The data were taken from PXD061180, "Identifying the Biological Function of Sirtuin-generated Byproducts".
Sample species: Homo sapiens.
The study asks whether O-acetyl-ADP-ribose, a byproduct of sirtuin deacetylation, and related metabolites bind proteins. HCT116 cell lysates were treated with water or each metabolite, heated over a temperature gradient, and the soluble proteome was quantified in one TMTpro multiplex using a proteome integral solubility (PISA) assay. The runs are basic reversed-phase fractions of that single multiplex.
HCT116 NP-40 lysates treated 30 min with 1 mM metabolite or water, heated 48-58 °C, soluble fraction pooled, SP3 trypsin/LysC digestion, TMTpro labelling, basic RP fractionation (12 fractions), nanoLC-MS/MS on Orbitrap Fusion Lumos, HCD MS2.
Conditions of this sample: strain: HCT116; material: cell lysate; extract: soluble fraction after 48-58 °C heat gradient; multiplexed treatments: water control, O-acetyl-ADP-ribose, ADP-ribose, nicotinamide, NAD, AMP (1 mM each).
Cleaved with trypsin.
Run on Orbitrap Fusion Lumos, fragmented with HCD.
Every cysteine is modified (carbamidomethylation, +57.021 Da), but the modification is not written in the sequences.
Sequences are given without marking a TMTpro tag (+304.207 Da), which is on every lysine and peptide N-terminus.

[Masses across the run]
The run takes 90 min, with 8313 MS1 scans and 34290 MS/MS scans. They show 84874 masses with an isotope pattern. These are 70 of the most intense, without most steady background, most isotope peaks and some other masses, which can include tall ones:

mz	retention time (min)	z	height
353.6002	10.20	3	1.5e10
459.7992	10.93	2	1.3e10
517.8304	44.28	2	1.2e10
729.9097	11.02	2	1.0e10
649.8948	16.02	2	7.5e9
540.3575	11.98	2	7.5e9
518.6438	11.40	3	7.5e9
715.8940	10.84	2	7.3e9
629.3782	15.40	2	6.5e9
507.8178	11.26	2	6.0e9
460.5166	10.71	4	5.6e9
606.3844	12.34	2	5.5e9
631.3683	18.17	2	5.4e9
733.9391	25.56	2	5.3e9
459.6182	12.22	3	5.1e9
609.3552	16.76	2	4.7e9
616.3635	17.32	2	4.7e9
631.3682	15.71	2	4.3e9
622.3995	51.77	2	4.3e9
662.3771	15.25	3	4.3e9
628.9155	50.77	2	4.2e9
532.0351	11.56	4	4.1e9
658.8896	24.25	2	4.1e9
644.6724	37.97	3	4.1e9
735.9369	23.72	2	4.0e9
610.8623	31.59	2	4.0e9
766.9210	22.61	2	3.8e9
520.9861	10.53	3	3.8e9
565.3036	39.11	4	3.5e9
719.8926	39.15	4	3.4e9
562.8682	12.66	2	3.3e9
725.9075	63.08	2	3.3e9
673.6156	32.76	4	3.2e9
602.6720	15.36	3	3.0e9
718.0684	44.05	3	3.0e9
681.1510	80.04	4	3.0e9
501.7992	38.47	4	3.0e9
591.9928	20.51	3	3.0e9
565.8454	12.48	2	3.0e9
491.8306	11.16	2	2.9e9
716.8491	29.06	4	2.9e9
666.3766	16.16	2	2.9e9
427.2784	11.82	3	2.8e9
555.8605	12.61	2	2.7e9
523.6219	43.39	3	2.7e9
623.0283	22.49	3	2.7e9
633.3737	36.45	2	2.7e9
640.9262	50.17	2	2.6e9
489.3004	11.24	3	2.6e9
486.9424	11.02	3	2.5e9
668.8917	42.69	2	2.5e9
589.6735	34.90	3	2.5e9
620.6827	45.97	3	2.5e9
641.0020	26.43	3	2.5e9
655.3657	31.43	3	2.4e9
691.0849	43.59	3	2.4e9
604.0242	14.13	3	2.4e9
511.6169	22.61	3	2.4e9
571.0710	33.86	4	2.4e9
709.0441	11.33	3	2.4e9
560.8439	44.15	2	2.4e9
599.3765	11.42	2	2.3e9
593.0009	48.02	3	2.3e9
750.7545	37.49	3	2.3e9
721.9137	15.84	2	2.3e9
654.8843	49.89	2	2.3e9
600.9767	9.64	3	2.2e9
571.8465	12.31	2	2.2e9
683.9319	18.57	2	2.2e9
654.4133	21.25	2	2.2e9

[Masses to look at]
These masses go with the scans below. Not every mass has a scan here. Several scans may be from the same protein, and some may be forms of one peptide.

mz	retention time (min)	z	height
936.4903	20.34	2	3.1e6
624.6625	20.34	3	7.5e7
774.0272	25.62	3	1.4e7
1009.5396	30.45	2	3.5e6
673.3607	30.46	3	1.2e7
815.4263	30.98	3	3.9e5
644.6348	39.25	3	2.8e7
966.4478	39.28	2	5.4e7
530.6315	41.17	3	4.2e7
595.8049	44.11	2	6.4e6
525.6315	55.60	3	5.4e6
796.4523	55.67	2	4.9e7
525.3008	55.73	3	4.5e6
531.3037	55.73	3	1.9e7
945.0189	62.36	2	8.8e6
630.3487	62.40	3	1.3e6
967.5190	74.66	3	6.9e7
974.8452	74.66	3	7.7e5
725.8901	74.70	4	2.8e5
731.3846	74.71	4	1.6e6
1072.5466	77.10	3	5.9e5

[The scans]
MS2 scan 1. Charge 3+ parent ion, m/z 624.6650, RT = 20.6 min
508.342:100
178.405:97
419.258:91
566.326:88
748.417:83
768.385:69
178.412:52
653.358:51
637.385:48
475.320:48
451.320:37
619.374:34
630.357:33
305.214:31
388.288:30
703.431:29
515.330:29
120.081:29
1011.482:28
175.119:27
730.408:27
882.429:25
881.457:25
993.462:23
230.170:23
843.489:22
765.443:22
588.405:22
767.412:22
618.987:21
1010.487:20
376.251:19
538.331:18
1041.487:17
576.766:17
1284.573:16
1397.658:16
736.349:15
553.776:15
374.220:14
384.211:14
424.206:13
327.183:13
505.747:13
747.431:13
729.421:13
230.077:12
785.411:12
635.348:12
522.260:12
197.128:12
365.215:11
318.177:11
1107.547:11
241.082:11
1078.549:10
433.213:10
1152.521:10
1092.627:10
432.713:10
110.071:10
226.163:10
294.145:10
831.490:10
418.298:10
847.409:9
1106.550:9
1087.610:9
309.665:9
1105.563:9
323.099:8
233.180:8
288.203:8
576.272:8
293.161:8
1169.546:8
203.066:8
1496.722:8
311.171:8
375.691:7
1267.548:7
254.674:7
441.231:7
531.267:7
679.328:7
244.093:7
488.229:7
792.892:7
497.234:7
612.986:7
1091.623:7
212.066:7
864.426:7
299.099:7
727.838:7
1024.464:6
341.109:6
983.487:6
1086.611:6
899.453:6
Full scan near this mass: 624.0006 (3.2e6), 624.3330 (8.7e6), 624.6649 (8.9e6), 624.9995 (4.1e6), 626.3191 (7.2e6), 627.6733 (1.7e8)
Shortlist:
1. AVIDQCNHDNILR: very strong
Source protein: Integrin alpha-2 (ITGA2, P17301)
Fragment ions: 110.071 Imm-H; 175.119 y1; 288.203 y2; 305.214 cleaved tag; 376.251 b1; 384.211 y6(2+); 441.231 y7(2+); 475.320 b2; 515.330 y4; 576.272 y9-H2O(2+); 576.766 y9-NH3(2+); 588.405 b3; 618.987 p-NH3(3+); 630.357 y5; 679.328 b9(2+); 703.431 b4; 727.838 b10-NH3(2+); 736.349 b10(2+); 767.412 y6; 792.892 b11(2+); 831.490 b5; 864.426 y7-NH3; 881.457 y7; 1024.464 y8-NH3; 1041.487 y8; 1105.563 b7; 1152.521 y9-NH3; 1169.546 y9; 1267.548 y10-NH3; 1284.573 y10; 1397.658 y11; 1496.722 y12

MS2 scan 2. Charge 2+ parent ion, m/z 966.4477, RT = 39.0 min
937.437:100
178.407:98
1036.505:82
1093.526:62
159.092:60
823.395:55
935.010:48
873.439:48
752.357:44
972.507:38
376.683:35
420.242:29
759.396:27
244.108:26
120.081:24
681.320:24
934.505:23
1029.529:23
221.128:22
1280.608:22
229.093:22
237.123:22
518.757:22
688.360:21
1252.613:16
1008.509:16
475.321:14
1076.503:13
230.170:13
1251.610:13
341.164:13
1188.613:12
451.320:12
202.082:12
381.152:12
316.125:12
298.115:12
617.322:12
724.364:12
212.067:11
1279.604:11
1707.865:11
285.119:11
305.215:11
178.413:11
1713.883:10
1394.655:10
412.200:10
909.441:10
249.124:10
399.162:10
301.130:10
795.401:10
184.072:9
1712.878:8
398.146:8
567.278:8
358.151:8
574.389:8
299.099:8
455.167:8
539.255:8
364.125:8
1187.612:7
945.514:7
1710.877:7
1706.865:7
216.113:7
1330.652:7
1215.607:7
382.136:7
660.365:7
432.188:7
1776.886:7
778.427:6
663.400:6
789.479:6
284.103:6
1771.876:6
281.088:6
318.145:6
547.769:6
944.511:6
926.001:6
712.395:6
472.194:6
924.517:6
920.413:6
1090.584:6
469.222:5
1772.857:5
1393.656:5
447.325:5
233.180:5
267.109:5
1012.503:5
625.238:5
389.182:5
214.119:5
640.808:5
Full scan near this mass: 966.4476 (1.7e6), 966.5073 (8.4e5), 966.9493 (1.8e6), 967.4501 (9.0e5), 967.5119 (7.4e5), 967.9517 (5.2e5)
Shortlist:
1. DM[Oxidation]NAANVGWNNSTFA: very strong
Source protein: Macrophage migration inhibitory factor (MIF, P14174)
Fragment ions: 120.081 Imm-F; 159.092 Imm-W; 237.123 y2; 298.115 NNS-H2O internal; 305.215 cleaved tag; 316.125 NNS internal; 358.151 GWN internal; 420.242 b1; 472.194 GWNN internal; 567.278 b2; 617.322 b3-CH4SO; 681.320 b3; 688.360 b4-CH4SO; 724.364 a4; 752.357 b4; 759.396 b5-CH4SO; 795.401 a5; 823.395 b5; 873.439 b6-CH4SO; 909.441 a6; 920.413 b6-NH3; 937.437 b6; 972.507 b7-CH4SO; 1008.509 a7; 1029.529 b8-CH4SO; 1036.505 b7; 1076.503 b8-NH3; 1093.526 b8; 1215.607 b9-CH4SO; 1251.610 a9; 1252.613 a9 13C; 1279.604 b9; 1393.656 b10

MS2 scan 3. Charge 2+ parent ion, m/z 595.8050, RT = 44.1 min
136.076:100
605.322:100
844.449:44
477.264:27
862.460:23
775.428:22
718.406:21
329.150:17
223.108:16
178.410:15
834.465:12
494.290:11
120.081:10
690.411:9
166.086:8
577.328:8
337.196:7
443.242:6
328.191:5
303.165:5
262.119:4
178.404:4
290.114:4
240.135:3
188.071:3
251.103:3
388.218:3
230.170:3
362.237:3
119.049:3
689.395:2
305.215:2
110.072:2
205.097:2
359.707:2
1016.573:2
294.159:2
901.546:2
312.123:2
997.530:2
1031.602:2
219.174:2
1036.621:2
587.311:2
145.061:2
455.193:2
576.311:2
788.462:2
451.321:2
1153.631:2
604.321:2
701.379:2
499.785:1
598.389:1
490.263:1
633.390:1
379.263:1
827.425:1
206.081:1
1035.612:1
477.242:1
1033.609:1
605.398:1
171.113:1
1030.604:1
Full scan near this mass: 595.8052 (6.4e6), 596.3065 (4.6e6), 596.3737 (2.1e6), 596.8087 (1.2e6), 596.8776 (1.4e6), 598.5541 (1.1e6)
Shortlist:
1. GDQIGSYF: very strong
Source protein: Integrin alpha-2 (ITGA2, P17301)
Fragment ions: 120.081 Imm-F; 136.076 Imm-Y; 145.061 GS internal; 166.086 y1; 171.113 IG internal; 223.108 SY-CO internal; 251.103 SY internal; 305.215 cleaved tag; 329.150 y2; 362.237 b1; 455.193 y4-H2O; 477.264 b2; 577.328 a3; 587.311 b3-H2O; 605.322 b3; 690.411 a4; 701.379 b4-NH3; 718.406 b4; 775.428 b5; 834.465 a6; 844.449 b6-H2O; 862.460 b6

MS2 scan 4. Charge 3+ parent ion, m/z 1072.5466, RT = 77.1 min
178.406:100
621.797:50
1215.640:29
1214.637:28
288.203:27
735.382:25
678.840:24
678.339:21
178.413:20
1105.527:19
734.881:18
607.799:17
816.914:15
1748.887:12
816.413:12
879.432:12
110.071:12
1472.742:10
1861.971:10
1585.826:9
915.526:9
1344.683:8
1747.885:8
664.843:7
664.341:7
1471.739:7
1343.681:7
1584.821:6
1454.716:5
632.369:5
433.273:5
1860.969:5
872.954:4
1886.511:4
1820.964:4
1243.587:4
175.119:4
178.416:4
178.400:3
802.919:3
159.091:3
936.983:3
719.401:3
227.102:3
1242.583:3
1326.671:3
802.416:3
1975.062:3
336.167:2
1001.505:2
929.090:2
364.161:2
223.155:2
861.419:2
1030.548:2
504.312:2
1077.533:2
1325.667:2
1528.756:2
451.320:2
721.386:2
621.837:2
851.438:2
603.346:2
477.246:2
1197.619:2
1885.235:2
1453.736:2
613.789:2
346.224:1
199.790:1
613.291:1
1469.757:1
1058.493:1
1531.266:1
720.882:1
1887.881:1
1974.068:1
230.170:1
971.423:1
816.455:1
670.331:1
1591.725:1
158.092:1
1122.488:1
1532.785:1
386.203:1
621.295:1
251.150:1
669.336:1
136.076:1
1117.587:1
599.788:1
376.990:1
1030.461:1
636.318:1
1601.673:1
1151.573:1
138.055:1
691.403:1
Shortlist:
1. QAQSCPEHIIYIQEPSDVVNSLDLR: very strong
Source protein: Integrin alpha-2 (ITGA2, P17301)
Fragment ions: 110.071 Imm-H; 136.076 Imm-Y; 158.092 y1-NH3; 175.119 y1; 223.155 HI-CO internal; 227.102 PE internal; 251.150 HI internal; 288.203 y2; 364.161 PEH internal; 386.203 y3-NH3; 433.273 b1; 477.246 PEHI internal; 504.312 b2; 603.346 y5; 621.797 b8(2+); 632.369 b3; 669.336 b9-H2O(2+); 678.339 b9(2+); 678.840 b9(2+) 13C; 691.403 a4; 719.401 b4; 734.881 b10(2+); 735.382 b10(2+) 13C; 816.413 b11(2+); 816.455 y7; 816.914 b11(2+) 13C; 851.438 a5; 861.419 b5-H2O; 872.954 b12(2+); 879.432 b5; 915.526 y8; 936.983 b13(2+); 1001.505 b14(2+); 1030.548 y9; 1077.533 a7; 1105.527 b7; 1117.587 y10; 1197.619 y11-NH3; 1214.637 y11; 1215.640 y11 13C; 1242.583 b8; 1243.587 b8 13C; 1325.667 y12-H2O; 1326.671 y12-H2O 13C; 1343.681 y12; 1344.683 y12 13C; 1453.736 y13-H2O; 1454.716 y13-NH3; 1471.739 y13; 1472.742 y13 13C; 1584.821 y14; 1585.826 y14 13C; 1747.885 y15; 1748.887 y15 13C; 1860.969 y16; 1861.971 y16 13C; 1974.068 y17; 1975.062 y17 13C

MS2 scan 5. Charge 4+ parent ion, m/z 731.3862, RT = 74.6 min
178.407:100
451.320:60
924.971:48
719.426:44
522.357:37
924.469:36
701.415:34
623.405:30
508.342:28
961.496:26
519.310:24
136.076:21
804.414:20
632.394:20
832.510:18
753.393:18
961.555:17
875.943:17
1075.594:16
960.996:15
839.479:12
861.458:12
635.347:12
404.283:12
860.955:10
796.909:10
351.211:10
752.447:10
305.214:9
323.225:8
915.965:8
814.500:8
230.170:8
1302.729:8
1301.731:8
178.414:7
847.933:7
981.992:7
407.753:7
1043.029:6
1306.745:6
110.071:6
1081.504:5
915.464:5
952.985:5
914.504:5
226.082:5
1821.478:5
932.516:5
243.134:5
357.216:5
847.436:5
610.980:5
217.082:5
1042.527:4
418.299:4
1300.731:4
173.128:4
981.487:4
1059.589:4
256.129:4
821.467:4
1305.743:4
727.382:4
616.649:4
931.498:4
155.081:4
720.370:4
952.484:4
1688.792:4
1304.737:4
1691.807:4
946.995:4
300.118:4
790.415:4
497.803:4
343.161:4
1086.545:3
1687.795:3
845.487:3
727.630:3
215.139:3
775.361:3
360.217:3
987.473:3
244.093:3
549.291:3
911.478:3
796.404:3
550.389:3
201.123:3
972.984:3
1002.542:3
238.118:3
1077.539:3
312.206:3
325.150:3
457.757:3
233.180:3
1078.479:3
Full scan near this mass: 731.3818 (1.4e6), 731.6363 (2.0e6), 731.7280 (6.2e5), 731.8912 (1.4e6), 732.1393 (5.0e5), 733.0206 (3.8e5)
Shortlist:
1. VDISLENPGTSPALEAYSETAK with a sodium ion in place of a proton (+21.982 Da) (unlocalised): strong
Source protein: Integrin alpha-2 (ITGA2, P17301)
Fragment ions: 136.076 Imm-Y; 155.081 PG internal; 173.128 IS-CO internal; 201.123 IS internal; 215.139 LE-CO internal; 217.082 SE internal; 226.082 EN-H2O internal; 238.118 PGT-H2O internal; 243.134 LE internal; 244.093 EN internal; 256.129 PGT internal; 305.214 cleaved tag; 312.206 y3(2+); 343.161 PGTS internal; 404.283 b1; 451.320 y1; 519.310 b2; 522.357 y2; 623.405 y3; 632.394 b3; 701.415 b4-H2O; 719.426 b4; 752.447 y4; 753.393 y11(2+); 796.909 y12(2+); 814.500 b5-H2O; 821.467 y5-H2O; 832.510 b5; 839.479 y5; 847.436 y13(2+); 847.933 y13(2+) 13C; 875.943 y14(2+); 915.464 y15-H2O(2+); 915.965 y15-NH3(2+); 924.469 y15(2+); 924.971 y15(2+) 13C; 961.555 b6; 972.984 y16-NH3(2+); 981.487 y16(2+); 981.992 y16(2+) 13C; 1002.542 y6; 1075.594 b7

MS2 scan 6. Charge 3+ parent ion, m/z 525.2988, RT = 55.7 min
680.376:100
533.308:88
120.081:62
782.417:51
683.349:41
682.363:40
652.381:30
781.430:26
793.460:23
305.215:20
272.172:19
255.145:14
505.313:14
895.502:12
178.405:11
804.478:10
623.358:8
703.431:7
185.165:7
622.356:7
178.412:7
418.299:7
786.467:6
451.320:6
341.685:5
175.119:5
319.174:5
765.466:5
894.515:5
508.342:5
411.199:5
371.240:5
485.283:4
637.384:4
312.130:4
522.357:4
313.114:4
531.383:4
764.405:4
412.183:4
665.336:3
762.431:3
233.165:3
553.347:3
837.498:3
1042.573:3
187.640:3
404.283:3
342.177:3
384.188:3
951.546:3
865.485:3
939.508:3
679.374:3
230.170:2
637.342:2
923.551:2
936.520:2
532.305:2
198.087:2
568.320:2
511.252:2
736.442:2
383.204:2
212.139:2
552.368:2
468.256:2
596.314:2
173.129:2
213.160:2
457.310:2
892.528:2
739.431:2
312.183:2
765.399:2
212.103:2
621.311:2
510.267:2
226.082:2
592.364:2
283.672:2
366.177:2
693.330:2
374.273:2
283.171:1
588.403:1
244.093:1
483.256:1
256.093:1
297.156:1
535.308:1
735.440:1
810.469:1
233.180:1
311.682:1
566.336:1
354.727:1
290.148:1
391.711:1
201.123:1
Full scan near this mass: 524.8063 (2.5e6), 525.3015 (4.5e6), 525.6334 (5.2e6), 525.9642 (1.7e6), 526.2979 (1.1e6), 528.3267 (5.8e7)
Shortlist:
1. PMFIVNT[Dehydrated]NVPR: strong
Source protein: Macrophage migration inhibitory factor (MIF, P14174)
Fragment ions: 120.081 Imm-F; 175.119 y1; 185.165 IV-CO internal; 198.087 NT[Dehydrated] internal; 213.160 IV internal; 255.145 y2-NH3; 272.172 y2; 297.156 VNT[Dehydrated] internal; 305.215 cleaved tag; 312.130 NT[Dehydrated]N internal; 341.685 y6(2+); 371.240 y3; 374.273 a1; 411.199 VNT[Dehydrated]N internal; 468.256 y4-NH3; 485.283 y4; 505.313 a2; 533.308 b2; 568.320 y5; 652.381 a3; 665.336 y6-NH3; 680.376 b3; 682.363 y6; 764.405 y7-NH3; 765.466 a4; 781.430 y7; 793.460 b4; 892.528 b5; 894.515 y8

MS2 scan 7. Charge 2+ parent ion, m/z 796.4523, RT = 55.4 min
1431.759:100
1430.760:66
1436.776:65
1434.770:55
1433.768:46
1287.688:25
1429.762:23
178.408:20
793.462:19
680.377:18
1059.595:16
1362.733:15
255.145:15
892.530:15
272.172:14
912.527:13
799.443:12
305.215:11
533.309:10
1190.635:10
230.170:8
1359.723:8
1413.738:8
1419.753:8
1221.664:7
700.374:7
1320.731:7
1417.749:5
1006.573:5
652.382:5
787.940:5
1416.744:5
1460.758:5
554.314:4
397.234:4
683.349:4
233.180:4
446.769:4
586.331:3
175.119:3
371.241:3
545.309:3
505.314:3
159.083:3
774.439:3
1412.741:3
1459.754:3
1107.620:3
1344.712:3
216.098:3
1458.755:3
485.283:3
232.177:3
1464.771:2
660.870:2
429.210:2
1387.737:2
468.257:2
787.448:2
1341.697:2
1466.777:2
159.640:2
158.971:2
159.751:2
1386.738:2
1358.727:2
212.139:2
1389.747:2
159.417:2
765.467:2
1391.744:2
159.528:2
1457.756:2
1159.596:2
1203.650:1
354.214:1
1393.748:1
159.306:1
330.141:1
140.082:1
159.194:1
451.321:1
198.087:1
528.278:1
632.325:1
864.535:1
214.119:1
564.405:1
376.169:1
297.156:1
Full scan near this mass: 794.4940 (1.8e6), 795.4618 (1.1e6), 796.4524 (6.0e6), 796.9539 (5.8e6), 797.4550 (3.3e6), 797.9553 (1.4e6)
Against scan 6, the neutral mass is about 18.02 Da heavier. Recurring here: that scan's b2, b3, b4, b5, y1, y2, y3 and y4. Shifted by that mass: scan 6's y5 to 586.331, y6 to 700.374, y7 to 799.443, y8 to 912.527.
Shortlist:
1. PMFIVNTNVPR: very strong
Source protein: Macrophage migration inhibitory factor (MIF, P14174)
Fragment ions: 175.119 y1; 255.145 y2-NH3; 272.172 y2; 305.215 cleaved tag; 330.141 NTN internal; 354.214 y3-NH3; 371.241 y3; 429.210 VNTN internal; 468.257 y4-NH3; 485.283 y4; 505.314 a2; 533.309 b2; 586.331 y5; 652.382 a3; 680.377 b3; 683.349 y6-NH3; 700.374 y6; 765.467 a4; 787.448 p-H2O(2+); 787.940 p-NH3(2+); 793.462 b4; 799.443 y7; 864.535 a5; 892.530 b5; 912.527 y8; 1006.573 b6; 1059.595 y9; 1107.620 b7; 1190.635 y10; 1203.650 b8-H2O; 1221.664 b8; 1320.731 b9

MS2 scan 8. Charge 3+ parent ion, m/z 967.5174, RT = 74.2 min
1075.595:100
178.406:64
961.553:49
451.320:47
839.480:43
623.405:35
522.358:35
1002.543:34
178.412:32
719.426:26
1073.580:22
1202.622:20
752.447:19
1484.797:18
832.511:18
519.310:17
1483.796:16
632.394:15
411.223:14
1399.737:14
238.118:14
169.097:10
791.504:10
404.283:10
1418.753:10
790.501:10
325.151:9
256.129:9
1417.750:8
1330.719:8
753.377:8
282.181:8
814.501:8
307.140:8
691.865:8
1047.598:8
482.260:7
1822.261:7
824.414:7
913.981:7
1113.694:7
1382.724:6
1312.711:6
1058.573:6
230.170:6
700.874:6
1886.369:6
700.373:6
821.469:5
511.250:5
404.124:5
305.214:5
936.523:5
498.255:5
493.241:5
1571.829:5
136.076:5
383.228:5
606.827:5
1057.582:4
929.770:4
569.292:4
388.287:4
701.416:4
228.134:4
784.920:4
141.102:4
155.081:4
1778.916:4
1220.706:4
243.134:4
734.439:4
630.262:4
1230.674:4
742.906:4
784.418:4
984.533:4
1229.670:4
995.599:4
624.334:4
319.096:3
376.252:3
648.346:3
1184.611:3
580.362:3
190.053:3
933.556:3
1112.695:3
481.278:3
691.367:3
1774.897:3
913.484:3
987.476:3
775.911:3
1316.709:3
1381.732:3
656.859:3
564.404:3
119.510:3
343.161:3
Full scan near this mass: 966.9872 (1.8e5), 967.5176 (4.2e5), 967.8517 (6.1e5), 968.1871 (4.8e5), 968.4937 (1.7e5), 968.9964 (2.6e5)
Against scan 5, this peptide measures about 21.99 Da lighter. The peaks in common include that scan's b6, b7, y1, y2, y3, y4, y5 and y6. Shifted by that mass, divided by the ion's charge: scan 5's y15(2+) to 913.484.
Shortlist:
1. VDISLENPGTSPALEAYSETAK: very strong
Source protein: Integrin alpha-2 (ITGA2, P17301)
Fragment ions: 136.076 Imm-Y; 141.102 PA-CO internal; 155.081 PG internal; 169.097 PA internal; 238.118 PGT-H2O internal; 243.134 LE internal; 256.129 PGT internal; 282.181 PAL internal; 305.214 cleaved tag; 343.161 PGTS internal; 404.283 b1; 411.223 PALE internal; 451.320 y1; 482.260 PALEA internal; 511.250 PGTSPA internal; 519.310 b2; 522.358 y2; 623.405 y3; 632.394 b3; 701.416 b4-H2O; 719.426 b4; 734.439 y4-H2O; 752.447 y4; 814.501 b5-H2O; 821.469 y5-H2O; 832.511 b5; 839.480 y5; 913.484 y15(2+); 913.981 y15(2+) 13C; 933.556 a6; 961.553 b6; 984.533 y6-H2O; 1002.543 y6; 1047.598 a7; 1057.582 b7-H2O; 1058.573 b7-NH3; 1073.580 y7; 1075.595 b7; 1184.611 y8-H2O; 1202.622 y8; 1229.670 b9; 1230.674 b9 13C; 1312.711 b10-H2O; 1330.719 b10; 1399.737 b11-H2O; 1417.750 b11; 1418.753 b11 13C; 1483.796 y11; 1484.797 y11 13C

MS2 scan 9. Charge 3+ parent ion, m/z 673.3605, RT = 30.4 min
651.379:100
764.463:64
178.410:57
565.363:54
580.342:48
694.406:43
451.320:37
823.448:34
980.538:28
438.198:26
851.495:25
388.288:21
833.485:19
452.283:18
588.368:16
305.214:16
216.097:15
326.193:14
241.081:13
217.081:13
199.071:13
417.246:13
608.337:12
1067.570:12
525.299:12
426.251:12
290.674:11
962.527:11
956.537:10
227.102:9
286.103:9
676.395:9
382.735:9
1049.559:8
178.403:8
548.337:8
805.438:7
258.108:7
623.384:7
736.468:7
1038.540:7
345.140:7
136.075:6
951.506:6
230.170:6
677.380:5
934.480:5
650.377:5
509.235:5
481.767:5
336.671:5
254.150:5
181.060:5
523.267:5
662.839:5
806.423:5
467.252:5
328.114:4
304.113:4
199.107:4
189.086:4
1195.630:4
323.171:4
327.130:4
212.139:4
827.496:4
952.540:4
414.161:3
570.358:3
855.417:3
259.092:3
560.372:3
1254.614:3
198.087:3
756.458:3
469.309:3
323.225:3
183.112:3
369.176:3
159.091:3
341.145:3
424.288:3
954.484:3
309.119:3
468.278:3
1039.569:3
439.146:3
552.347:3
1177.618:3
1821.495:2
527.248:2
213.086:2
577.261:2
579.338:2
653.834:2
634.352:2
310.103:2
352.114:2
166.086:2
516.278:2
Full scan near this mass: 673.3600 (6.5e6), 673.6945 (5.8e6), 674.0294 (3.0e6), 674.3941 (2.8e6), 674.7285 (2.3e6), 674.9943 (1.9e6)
Shortlist:
1. FQALSESQEENK: very strong
Source protein: Integrin alpha-2 (ITGA2, P17301)
Fragment ions: 189.086 SE-CO internal; 198.087 SQ-H2O internal; 199.071 SE-H2O internal; 216.097 SQ internal; 217.081 SE internal; 241.081 EE-H2O internal; 258.108 QE internal; 259.092 EE internal; 286.103 SES-H2O internal; 304.113 SES internal; 305.214 cleaved tag; 327.130 ESQ-H2O internal; 345.140 ESQ internal; 424.288 a1; 451.320 y1; 452.283 b1; 467.252 y5-H2O(2+); 548.337 y2-NH3; 552.347 a2; 565.363 y2; 580.342 b2; 623.384 a3; 634.352 b3-NH3; 651.379 b3; 676.395 y3-H2O; 677.380 y3-NH3; 694.406 y3; 736.468 a4; 764.463 b4; 805.438 y4-H2O; 806.423 y4-NH3; 823.448 y4; 833.485 b5-H2O; 851.495 b5; 934.480 y5-NH3; 951.506 y5; 952.540 a6; 962.527 b6-H2O; 980.538 b6; 1038.540 y6; 1039.569 a7; 1049.559 b7-H2O; 1067.570 b7; 1177.618 b8-H2O; 1195.630 b8; 1254.614 y8

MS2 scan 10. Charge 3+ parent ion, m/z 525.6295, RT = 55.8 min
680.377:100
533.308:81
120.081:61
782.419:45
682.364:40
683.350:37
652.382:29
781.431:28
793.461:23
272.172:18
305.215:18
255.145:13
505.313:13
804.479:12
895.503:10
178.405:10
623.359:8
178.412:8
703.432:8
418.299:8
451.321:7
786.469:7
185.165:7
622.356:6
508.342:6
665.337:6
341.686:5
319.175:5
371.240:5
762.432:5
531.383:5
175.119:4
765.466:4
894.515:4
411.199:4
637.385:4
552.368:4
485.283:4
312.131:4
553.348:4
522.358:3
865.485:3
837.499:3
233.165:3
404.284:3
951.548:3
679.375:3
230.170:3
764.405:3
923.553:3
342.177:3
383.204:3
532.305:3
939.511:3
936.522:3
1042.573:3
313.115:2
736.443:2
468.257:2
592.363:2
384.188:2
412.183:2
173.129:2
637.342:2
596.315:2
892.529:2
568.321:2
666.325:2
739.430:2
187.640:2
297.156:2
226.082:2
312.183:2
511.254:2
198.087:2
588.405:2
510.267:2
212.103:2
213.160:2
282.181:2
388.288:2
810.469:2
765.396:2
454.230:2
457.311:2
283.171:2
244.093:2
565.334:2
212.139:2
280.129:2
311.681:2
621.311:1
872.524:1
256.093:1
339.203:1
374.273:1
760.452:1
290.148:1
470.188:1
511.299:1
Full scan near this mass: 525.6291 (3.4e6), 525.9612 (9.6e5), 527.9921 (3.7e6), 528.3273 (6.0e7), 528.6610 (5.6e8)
Against scan 7, this peptide measures about 17.02 Da lighter. Recurring here: that scan's b2, b3, b4, b5, y1, y2, y3 and y4. Shifted by that mass: scan 7's y6 to 683.350, y7 to 782.419, y8 to 895.503, y9 to 1042.573.
Shortlist:
1. PMFIVN[Ammonia-loss]TNVPR: moderate
Source protein: Macrophage migration inhibitory factor (MIF, P14174), if the peptide is right
Fragment ions: 120.081 Imm-F; 175.119 y1; 185.165 IV-CO internal; 213.160 IV internal; 255.145 y2-NH3; 272.172 y2; 305.215 cleaved tag; 313.115 N[Ammonia-loss]TN internal; 342.177 y6(2+); 371.240 y3; 374.273 a1; 412.183 VN[Ammonia-loss]TN internal; 468.257 y4-NH3; 485.283 y4; 505.313 a2; 533.308 b2; 568.321 y5-H2O; 652.382 a3; 665.337 y6-H2O; 666.325 y6-NH3; 680.377 b3; 683.350 y6; 764.405 y7-H2O; 765.396 y7-NH3; 765.466 a4; 782.419 y7; 793.461 b4; 892.529 b5; 895.503 y8; 1042.573 y9

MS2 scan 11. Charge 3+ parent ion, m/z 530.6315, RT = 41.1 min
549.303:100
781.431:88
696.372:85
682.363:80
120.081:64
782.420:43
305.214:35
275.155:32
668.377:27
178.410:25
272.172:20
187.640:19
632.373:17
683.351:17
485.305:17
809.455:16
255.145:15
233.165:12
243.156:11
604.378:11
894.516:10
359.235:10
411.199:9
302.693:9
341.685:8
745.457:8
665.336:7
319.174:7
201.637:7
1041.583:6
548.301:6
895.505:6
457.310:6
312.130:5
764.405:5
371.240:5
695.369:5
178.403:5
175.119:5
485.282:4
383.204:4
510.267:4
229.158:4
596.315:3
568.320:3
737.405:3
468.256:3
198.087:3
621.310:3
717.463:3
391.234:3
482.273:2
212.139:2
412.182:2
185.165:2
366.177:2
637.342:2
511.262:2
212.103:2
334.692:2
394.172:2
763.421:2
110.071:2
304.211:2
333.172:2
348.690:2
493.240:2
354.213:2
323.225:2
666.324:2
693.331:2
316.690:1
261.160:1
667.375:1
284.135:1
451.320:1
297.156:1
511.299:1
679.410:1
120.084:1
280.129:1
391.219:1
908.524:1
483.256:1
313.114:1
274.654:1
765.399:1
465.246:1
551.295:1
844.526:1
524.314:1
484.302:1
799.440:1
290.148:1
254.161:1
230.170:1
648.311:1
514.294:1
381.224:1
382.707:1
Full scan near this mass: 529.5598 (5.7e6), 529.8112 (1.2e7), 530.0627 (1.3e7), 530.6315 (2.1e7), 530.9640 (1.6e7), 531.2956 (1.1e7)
Relative to scan 6, this peptide measures about 16.00 Da heavier. Shared peaks include that scan's y2, y3, y4, y5, y6, y6(2+), y7 and y8. Shifted by that mass: scan 6's b2 to 549.303, b3 to 696.372, b4 to 809.455, b5 to 908.524.
Shortlist:
1. PM[Oxidation]FIVNT[Dehydrated]NVPR: strong
Source protein: Macrophage migration inhibitory factor (MIF, P14174)
Fragment ions: 120.081 Imm-F; 175.119 y1; 198.087 NT[Dehydrated] internal; 233.165 FI-CO internal; 254.161 y2-H2O; 255.145 y2-NH3; 261.160 FI internal; 272.172 y2; 297.156 VNT[Dehydrated] internal; 305.214 cleaved tag; 312.130 NT[Dehydrated]N internal; 333.172 y6-NH3(2+); 341.685 y6(2+); 354.213 y3-NH3; 371.240 y3; 382.707 y7-NH3(2+); 391.219 y7(2+); 411.199 VNT[Dehydrated]N internal; 468.256 y4-NH3; 485.282 y4; 485.305 b2-CH4SO; 549.303 b2; 551.295 y5-NH3; 568.320 y5; 632.373 b3-CH4SO; 665.336 y6-NH3; 668.377 a3; 682.363 y6; 696.372 b3; 745.457 b4-CH4SO; 763.421 y7-H2O; 764.405 y7-NH3; 781.431 y7; 809.455 b4; 844.526 b5-CH4SO; 894.516 y8; 908.524 b5; 1041.583 y9

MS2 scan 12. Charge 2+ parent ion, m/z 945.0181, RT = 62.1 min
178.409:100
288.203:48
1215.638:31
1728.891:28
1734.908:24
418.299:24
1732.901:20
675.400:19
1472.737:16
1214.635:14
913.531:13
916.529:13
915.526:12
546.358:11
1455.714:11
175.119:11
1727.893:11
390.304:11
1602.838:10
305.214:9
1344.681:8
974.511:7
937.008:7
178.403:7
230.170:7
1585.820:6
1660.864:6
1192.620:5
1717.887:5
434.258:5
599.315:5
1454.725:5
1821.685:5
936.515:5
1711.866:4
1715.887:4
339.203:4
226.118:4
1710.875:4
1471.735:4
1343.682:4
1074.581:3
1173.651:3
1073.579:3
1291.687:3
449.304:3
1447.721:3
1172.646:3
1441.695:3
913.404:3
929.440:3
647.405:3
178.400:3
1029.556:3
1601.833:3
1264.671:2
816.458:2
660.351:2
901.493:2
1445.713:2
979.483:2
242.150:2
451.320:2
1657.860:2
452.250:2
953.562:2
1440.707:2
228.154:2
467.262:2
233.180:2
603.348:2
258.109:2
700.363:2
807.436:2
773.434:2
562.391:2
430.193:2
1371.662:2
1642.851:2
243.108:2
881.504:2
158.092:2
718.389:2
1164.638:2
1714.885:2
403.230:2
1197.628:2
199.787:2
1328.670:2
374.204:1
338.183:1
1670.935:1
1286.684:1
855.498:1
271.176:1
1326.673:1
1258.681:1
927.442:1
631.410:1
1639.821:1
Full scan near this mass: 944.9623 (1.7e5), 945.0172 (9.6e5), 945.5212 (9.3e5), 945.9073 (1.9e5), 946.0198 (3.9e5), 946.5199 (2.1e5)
Against scan 4, this peptide measures about 1326.60 Da lighter. The peaks in common include that scan's y1, y2, y5, y7, y8, y11, y12 and y13.
Shortlist:
1. IQEPSDVVNSLDLR: very strong
Source protein: Integrin alpha-2 (ITGA2, P17301)
Fragment ions: 158.092 y1-NH3; 175.119 y1; 271.176 y2-NH3; 288.203 y2; 305.214 cleaved tag; 390.304 a1; 403.230 y3; 418.299 b1; 430.193 NSLD internal; 546.358 b2; 599.315 y11-NH3(2+); 603.348 y5; 647.405 a3; 675.400 b3; 700.363 y6-NH3; 816.458 y7; 915.526 y8; 916.529 y8 13C; 974.511 b6; 1073.579 b7; 1074.581 b7 13C; 1172.646 b8; 1173.651 b8 13C; 1214.635 y11; 1286.684 b9; 1343.682 y12; 1471.735 y13; 1601.833 b12

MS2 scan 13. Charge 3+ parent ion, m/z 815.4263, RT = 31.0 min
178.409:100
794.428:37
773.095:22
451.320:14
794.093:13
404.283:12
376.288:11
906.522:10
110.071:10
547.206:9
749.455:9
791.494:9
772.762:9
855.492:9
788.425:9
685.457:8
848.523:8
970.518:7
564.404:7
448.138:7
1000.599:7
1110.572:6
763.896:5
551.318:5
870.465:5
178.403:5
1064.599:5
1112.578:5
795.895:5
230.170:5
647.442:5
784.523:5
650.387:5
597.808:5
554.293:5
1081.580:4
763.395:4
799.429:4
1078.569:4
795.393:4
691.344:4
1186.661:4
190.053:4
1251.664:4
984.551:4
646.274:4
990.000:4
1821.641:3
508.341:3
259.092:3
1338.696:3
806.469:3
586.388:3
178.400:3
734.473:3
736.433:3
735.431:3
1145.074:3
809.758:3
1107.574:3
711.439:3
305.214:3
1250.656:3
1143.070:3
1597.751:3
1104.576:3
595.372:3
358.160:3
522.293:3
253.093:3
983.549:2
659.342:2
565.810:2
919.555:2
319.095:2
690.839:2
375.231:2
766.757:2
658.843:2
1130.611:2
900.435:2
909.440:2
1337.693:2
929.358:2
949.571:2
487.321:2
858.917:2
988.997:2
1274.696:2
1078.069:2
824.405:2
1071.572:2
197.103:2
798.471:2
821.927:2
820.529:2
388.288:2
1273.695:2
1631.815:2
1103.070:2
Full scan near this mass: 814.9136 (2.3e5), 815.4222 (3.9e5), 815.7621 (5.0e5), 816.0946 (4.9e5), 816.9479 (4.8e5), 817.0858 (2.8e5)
Shortlist:
1. VM[Oxidation]VVVTDGESHDGSM[Oxidation]LK: very strong
Source protein: Integrin alpha-2 (ITGA2, P17301)
Fragment ions: 110.071 Imm-H; 305.214 cleaved tag; 376.288 a1; 404.283 b1; 451.320 y1; 487.321 b2-CH4SO; 522.293 y7-CH4SO(2+); 551.318 b2; 554.293 y7(2+); 564.404 y2; 565.810 y8-CH4SO(2+); 586.388 b3-CH4SO; 597.808 y8(2+); 647.442 y3-CH4SO; 650.387 b3; 658.843 y10-CH4SO(2+); 659.342 y10-CH4SO(2+) 13C; 685.457 b4-CH4SO; 690.839 y10(2+); 691.344 y10(2+) 13C; 711.439 y3; 734.473 y4-CH4SO; 749.455 b4; 784.523 b5-CH4SO; 791.494 y5-CH4SO; 794.093 p-CH4SO(3+); 795.393 b12(2+); 795.895 b12(2+) 13C; 798.471 y4; 809.758 p-NH3(3+); 820.529 a5; 848.523 b5; 855.492 y5; 906.522 y6-CH4SO; 949.571 b6; 970.518 y6; 1000.599 b7-CH4SO; 1064.599 b7; 1107.574 y7; 1130.611 y8-CH4SO; 1186.661 b9-CH4SO; 1250.656 b9; 1251.664 b9 13C; 1273.695 b10-CH4SO; 1274.696 b10-CH4SO 13C; 1337.693 b10; 1338.696 b10 13C; 1631.815 y13-CH4SO

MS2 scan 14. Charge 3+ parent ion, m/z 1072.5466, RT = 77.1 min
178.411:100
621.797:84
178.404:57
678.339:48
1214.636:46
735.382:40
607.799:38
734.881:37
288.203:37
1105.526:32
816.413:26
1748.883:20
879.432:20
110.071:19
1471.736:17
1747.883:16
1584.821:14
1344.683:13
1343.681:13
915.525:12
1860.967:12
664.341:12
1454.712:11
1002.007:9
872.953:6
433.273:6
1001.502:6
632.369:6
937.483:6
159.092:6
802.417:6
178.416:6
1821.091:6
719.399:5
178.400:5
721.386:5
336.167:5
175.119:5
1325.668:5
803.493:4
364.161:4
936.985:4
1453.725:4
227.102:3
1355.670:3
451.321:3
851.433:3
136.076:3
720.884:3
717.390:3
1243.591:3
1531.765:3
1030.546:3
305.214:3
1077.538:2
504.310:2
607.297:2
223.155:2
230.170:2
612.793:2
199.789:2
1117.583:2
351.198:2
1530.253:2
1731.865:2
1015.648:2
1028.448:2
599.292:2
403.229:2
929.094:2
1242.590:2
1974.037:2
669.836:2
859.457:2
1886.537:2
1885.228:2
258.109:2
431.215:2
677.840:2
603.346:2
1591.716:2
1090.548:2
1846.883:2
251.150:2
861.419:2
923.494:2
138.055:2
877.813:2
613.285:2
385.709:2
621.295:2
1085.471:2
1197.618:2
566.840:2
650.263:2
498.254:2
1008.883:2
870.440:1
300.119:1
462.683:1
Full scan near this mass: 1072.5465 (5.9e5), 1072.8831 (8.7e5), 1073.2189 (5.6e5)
The same precursor as scan 4 and at about the same time. Recurring here: scan 4's y10, y11, y12, y13, y14, y15, y16 and y17.
Shortlist:
1. QAQSCPEHIIYIQEPSDVVNSLDLR: very strong
Source protein: Integrin alpha-2 (ITGA2, P17301)
Fragment ions: 110.071 Imm-H; 136.076 Imm-Y; 175.119 y1; 223.155 HI-CO internal; 227.102 PE internal; 251.150 HI internal; 258.109 QE internal; 288.203 y2; 300.119 PSD internal; 305.214 cleaved tag; 364.161 PEH internal; 403.229 y3; 433.273 b1; 498.254 PSDVV internal; 504.310 b2; 603.346 y5; 612.793 b8-H2O(2+); 613.285 b8-NH3(2+); 621.797 b8(2+); 632.369 b3; 678.339 b9(2+); 717.390 y6; 719.399 b4; 734.881 b10(2+); 735.382 b10(2+) 13C; 816.413 b11(2+); 851.433 a5; 861.419 b5-H2O; 872.953 b12(2+); 879.432 b5; 915.525 y8; 936.985 b13(2+); 937.483 b13(2+) 13C; 1001.502 b14(2+); 1002.007 b14(2+) 13C; 1030.546 y9; 1077.538 a7; 1105.526 b7; 1117.583 y10; 1197.618 y11-NH3; 1214.636 y11; 1242.590 b8; 1243.591 b8 13C; 1325.668 y12-H2O; 1343.681 y12; 1344.683 y12 13C; 1355.670 b9; 1453.725 y13-H2O; 1454.712 y13-NH3; 1471.736 y13; 1584.821 y14; 1747.883 y15; 1748.883 y15 13C; 1860.967 y16; 1974.037 y17

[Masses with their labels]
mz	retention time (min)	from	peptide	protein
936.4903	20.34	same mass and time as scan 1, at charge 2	AVIDQCNHDNILR	ITGA2
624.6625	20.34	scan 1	AVIDQCNHDNILR	ITGA2
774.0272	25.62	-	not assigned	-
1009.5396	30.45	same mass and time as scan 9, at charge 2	FQALSESQEENK	ITGA2
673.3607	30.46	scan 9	FQALSESQEENK	ITGA2
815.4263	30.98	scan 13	VM[Oxidation]VVVTDGESHDGSM[Oxidation]LK	ITGA2
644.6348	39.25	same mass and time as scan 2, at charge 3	DM[Oxidation]NAANVGWNNSTFA	MIF
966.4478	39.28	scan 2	DM[Oxidation]NAANVGWNNSTFA	MIF
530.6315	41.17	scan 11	PM[Oxidation]FIVNT[Dehydrated]NVPR	MIF
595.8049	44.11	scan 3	GDQIGSYF	ITGA2
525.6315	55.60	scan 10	PMFIVN[Ammonia-loss]TNVPR (uncertain)	MIF, if the peptide is right
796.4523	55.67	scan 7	PMFIVNTNVPR	MIF
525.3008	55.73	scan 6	PMFIVNT[Dehydrated]NVPR	MIF
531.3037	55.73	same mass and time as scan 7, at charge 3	PMFIVNTNVPR	MIF
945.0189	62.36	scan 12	IQEPSDVVNSLDLR	ITGA2
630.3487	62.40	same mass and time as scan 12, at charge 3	IQEPSDVVNSLDLR	ITGA2
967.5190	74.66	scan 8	VDISLENPGTSPALEAYSETAK	ITGA2
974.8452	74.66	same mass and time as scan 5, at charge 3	VDISLENPGTSPALEAYSETAK, carrying a sodium ion in place of a proton (+21.982 Da) at an undetermined site	ITGA2
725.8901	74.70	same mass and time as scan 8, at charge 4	VDISLENPGTSPALEAYSETAK	ITGA2
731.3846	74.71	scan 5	VDISLENPGTSPALEAYSETAK and a sodium ion in place of a proton (+21.982 Da), position not fixed by the fragments	ITGA2
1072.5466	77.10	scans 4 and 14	QAQSCPEHIIYIQEPSDVVNSLDLR	ITGA2

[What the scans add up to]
- Scans 1, 3, 4, 5, 8, 9, 12, 13 and 14: 7 peptides of Integrin alpha-2 (ITGA2, P17301). These scans cover residues 277-306, 484-491, 733-779 and 910-921 of its 1181 residues.
- Scans 2, 6, 7 and 11: 2 peptides of Macrophage migration inhibitory factor (MIF, P14174). These scans cover residues 2-12 and 101-115 of its 115 residues. Scan 10 may belong here too.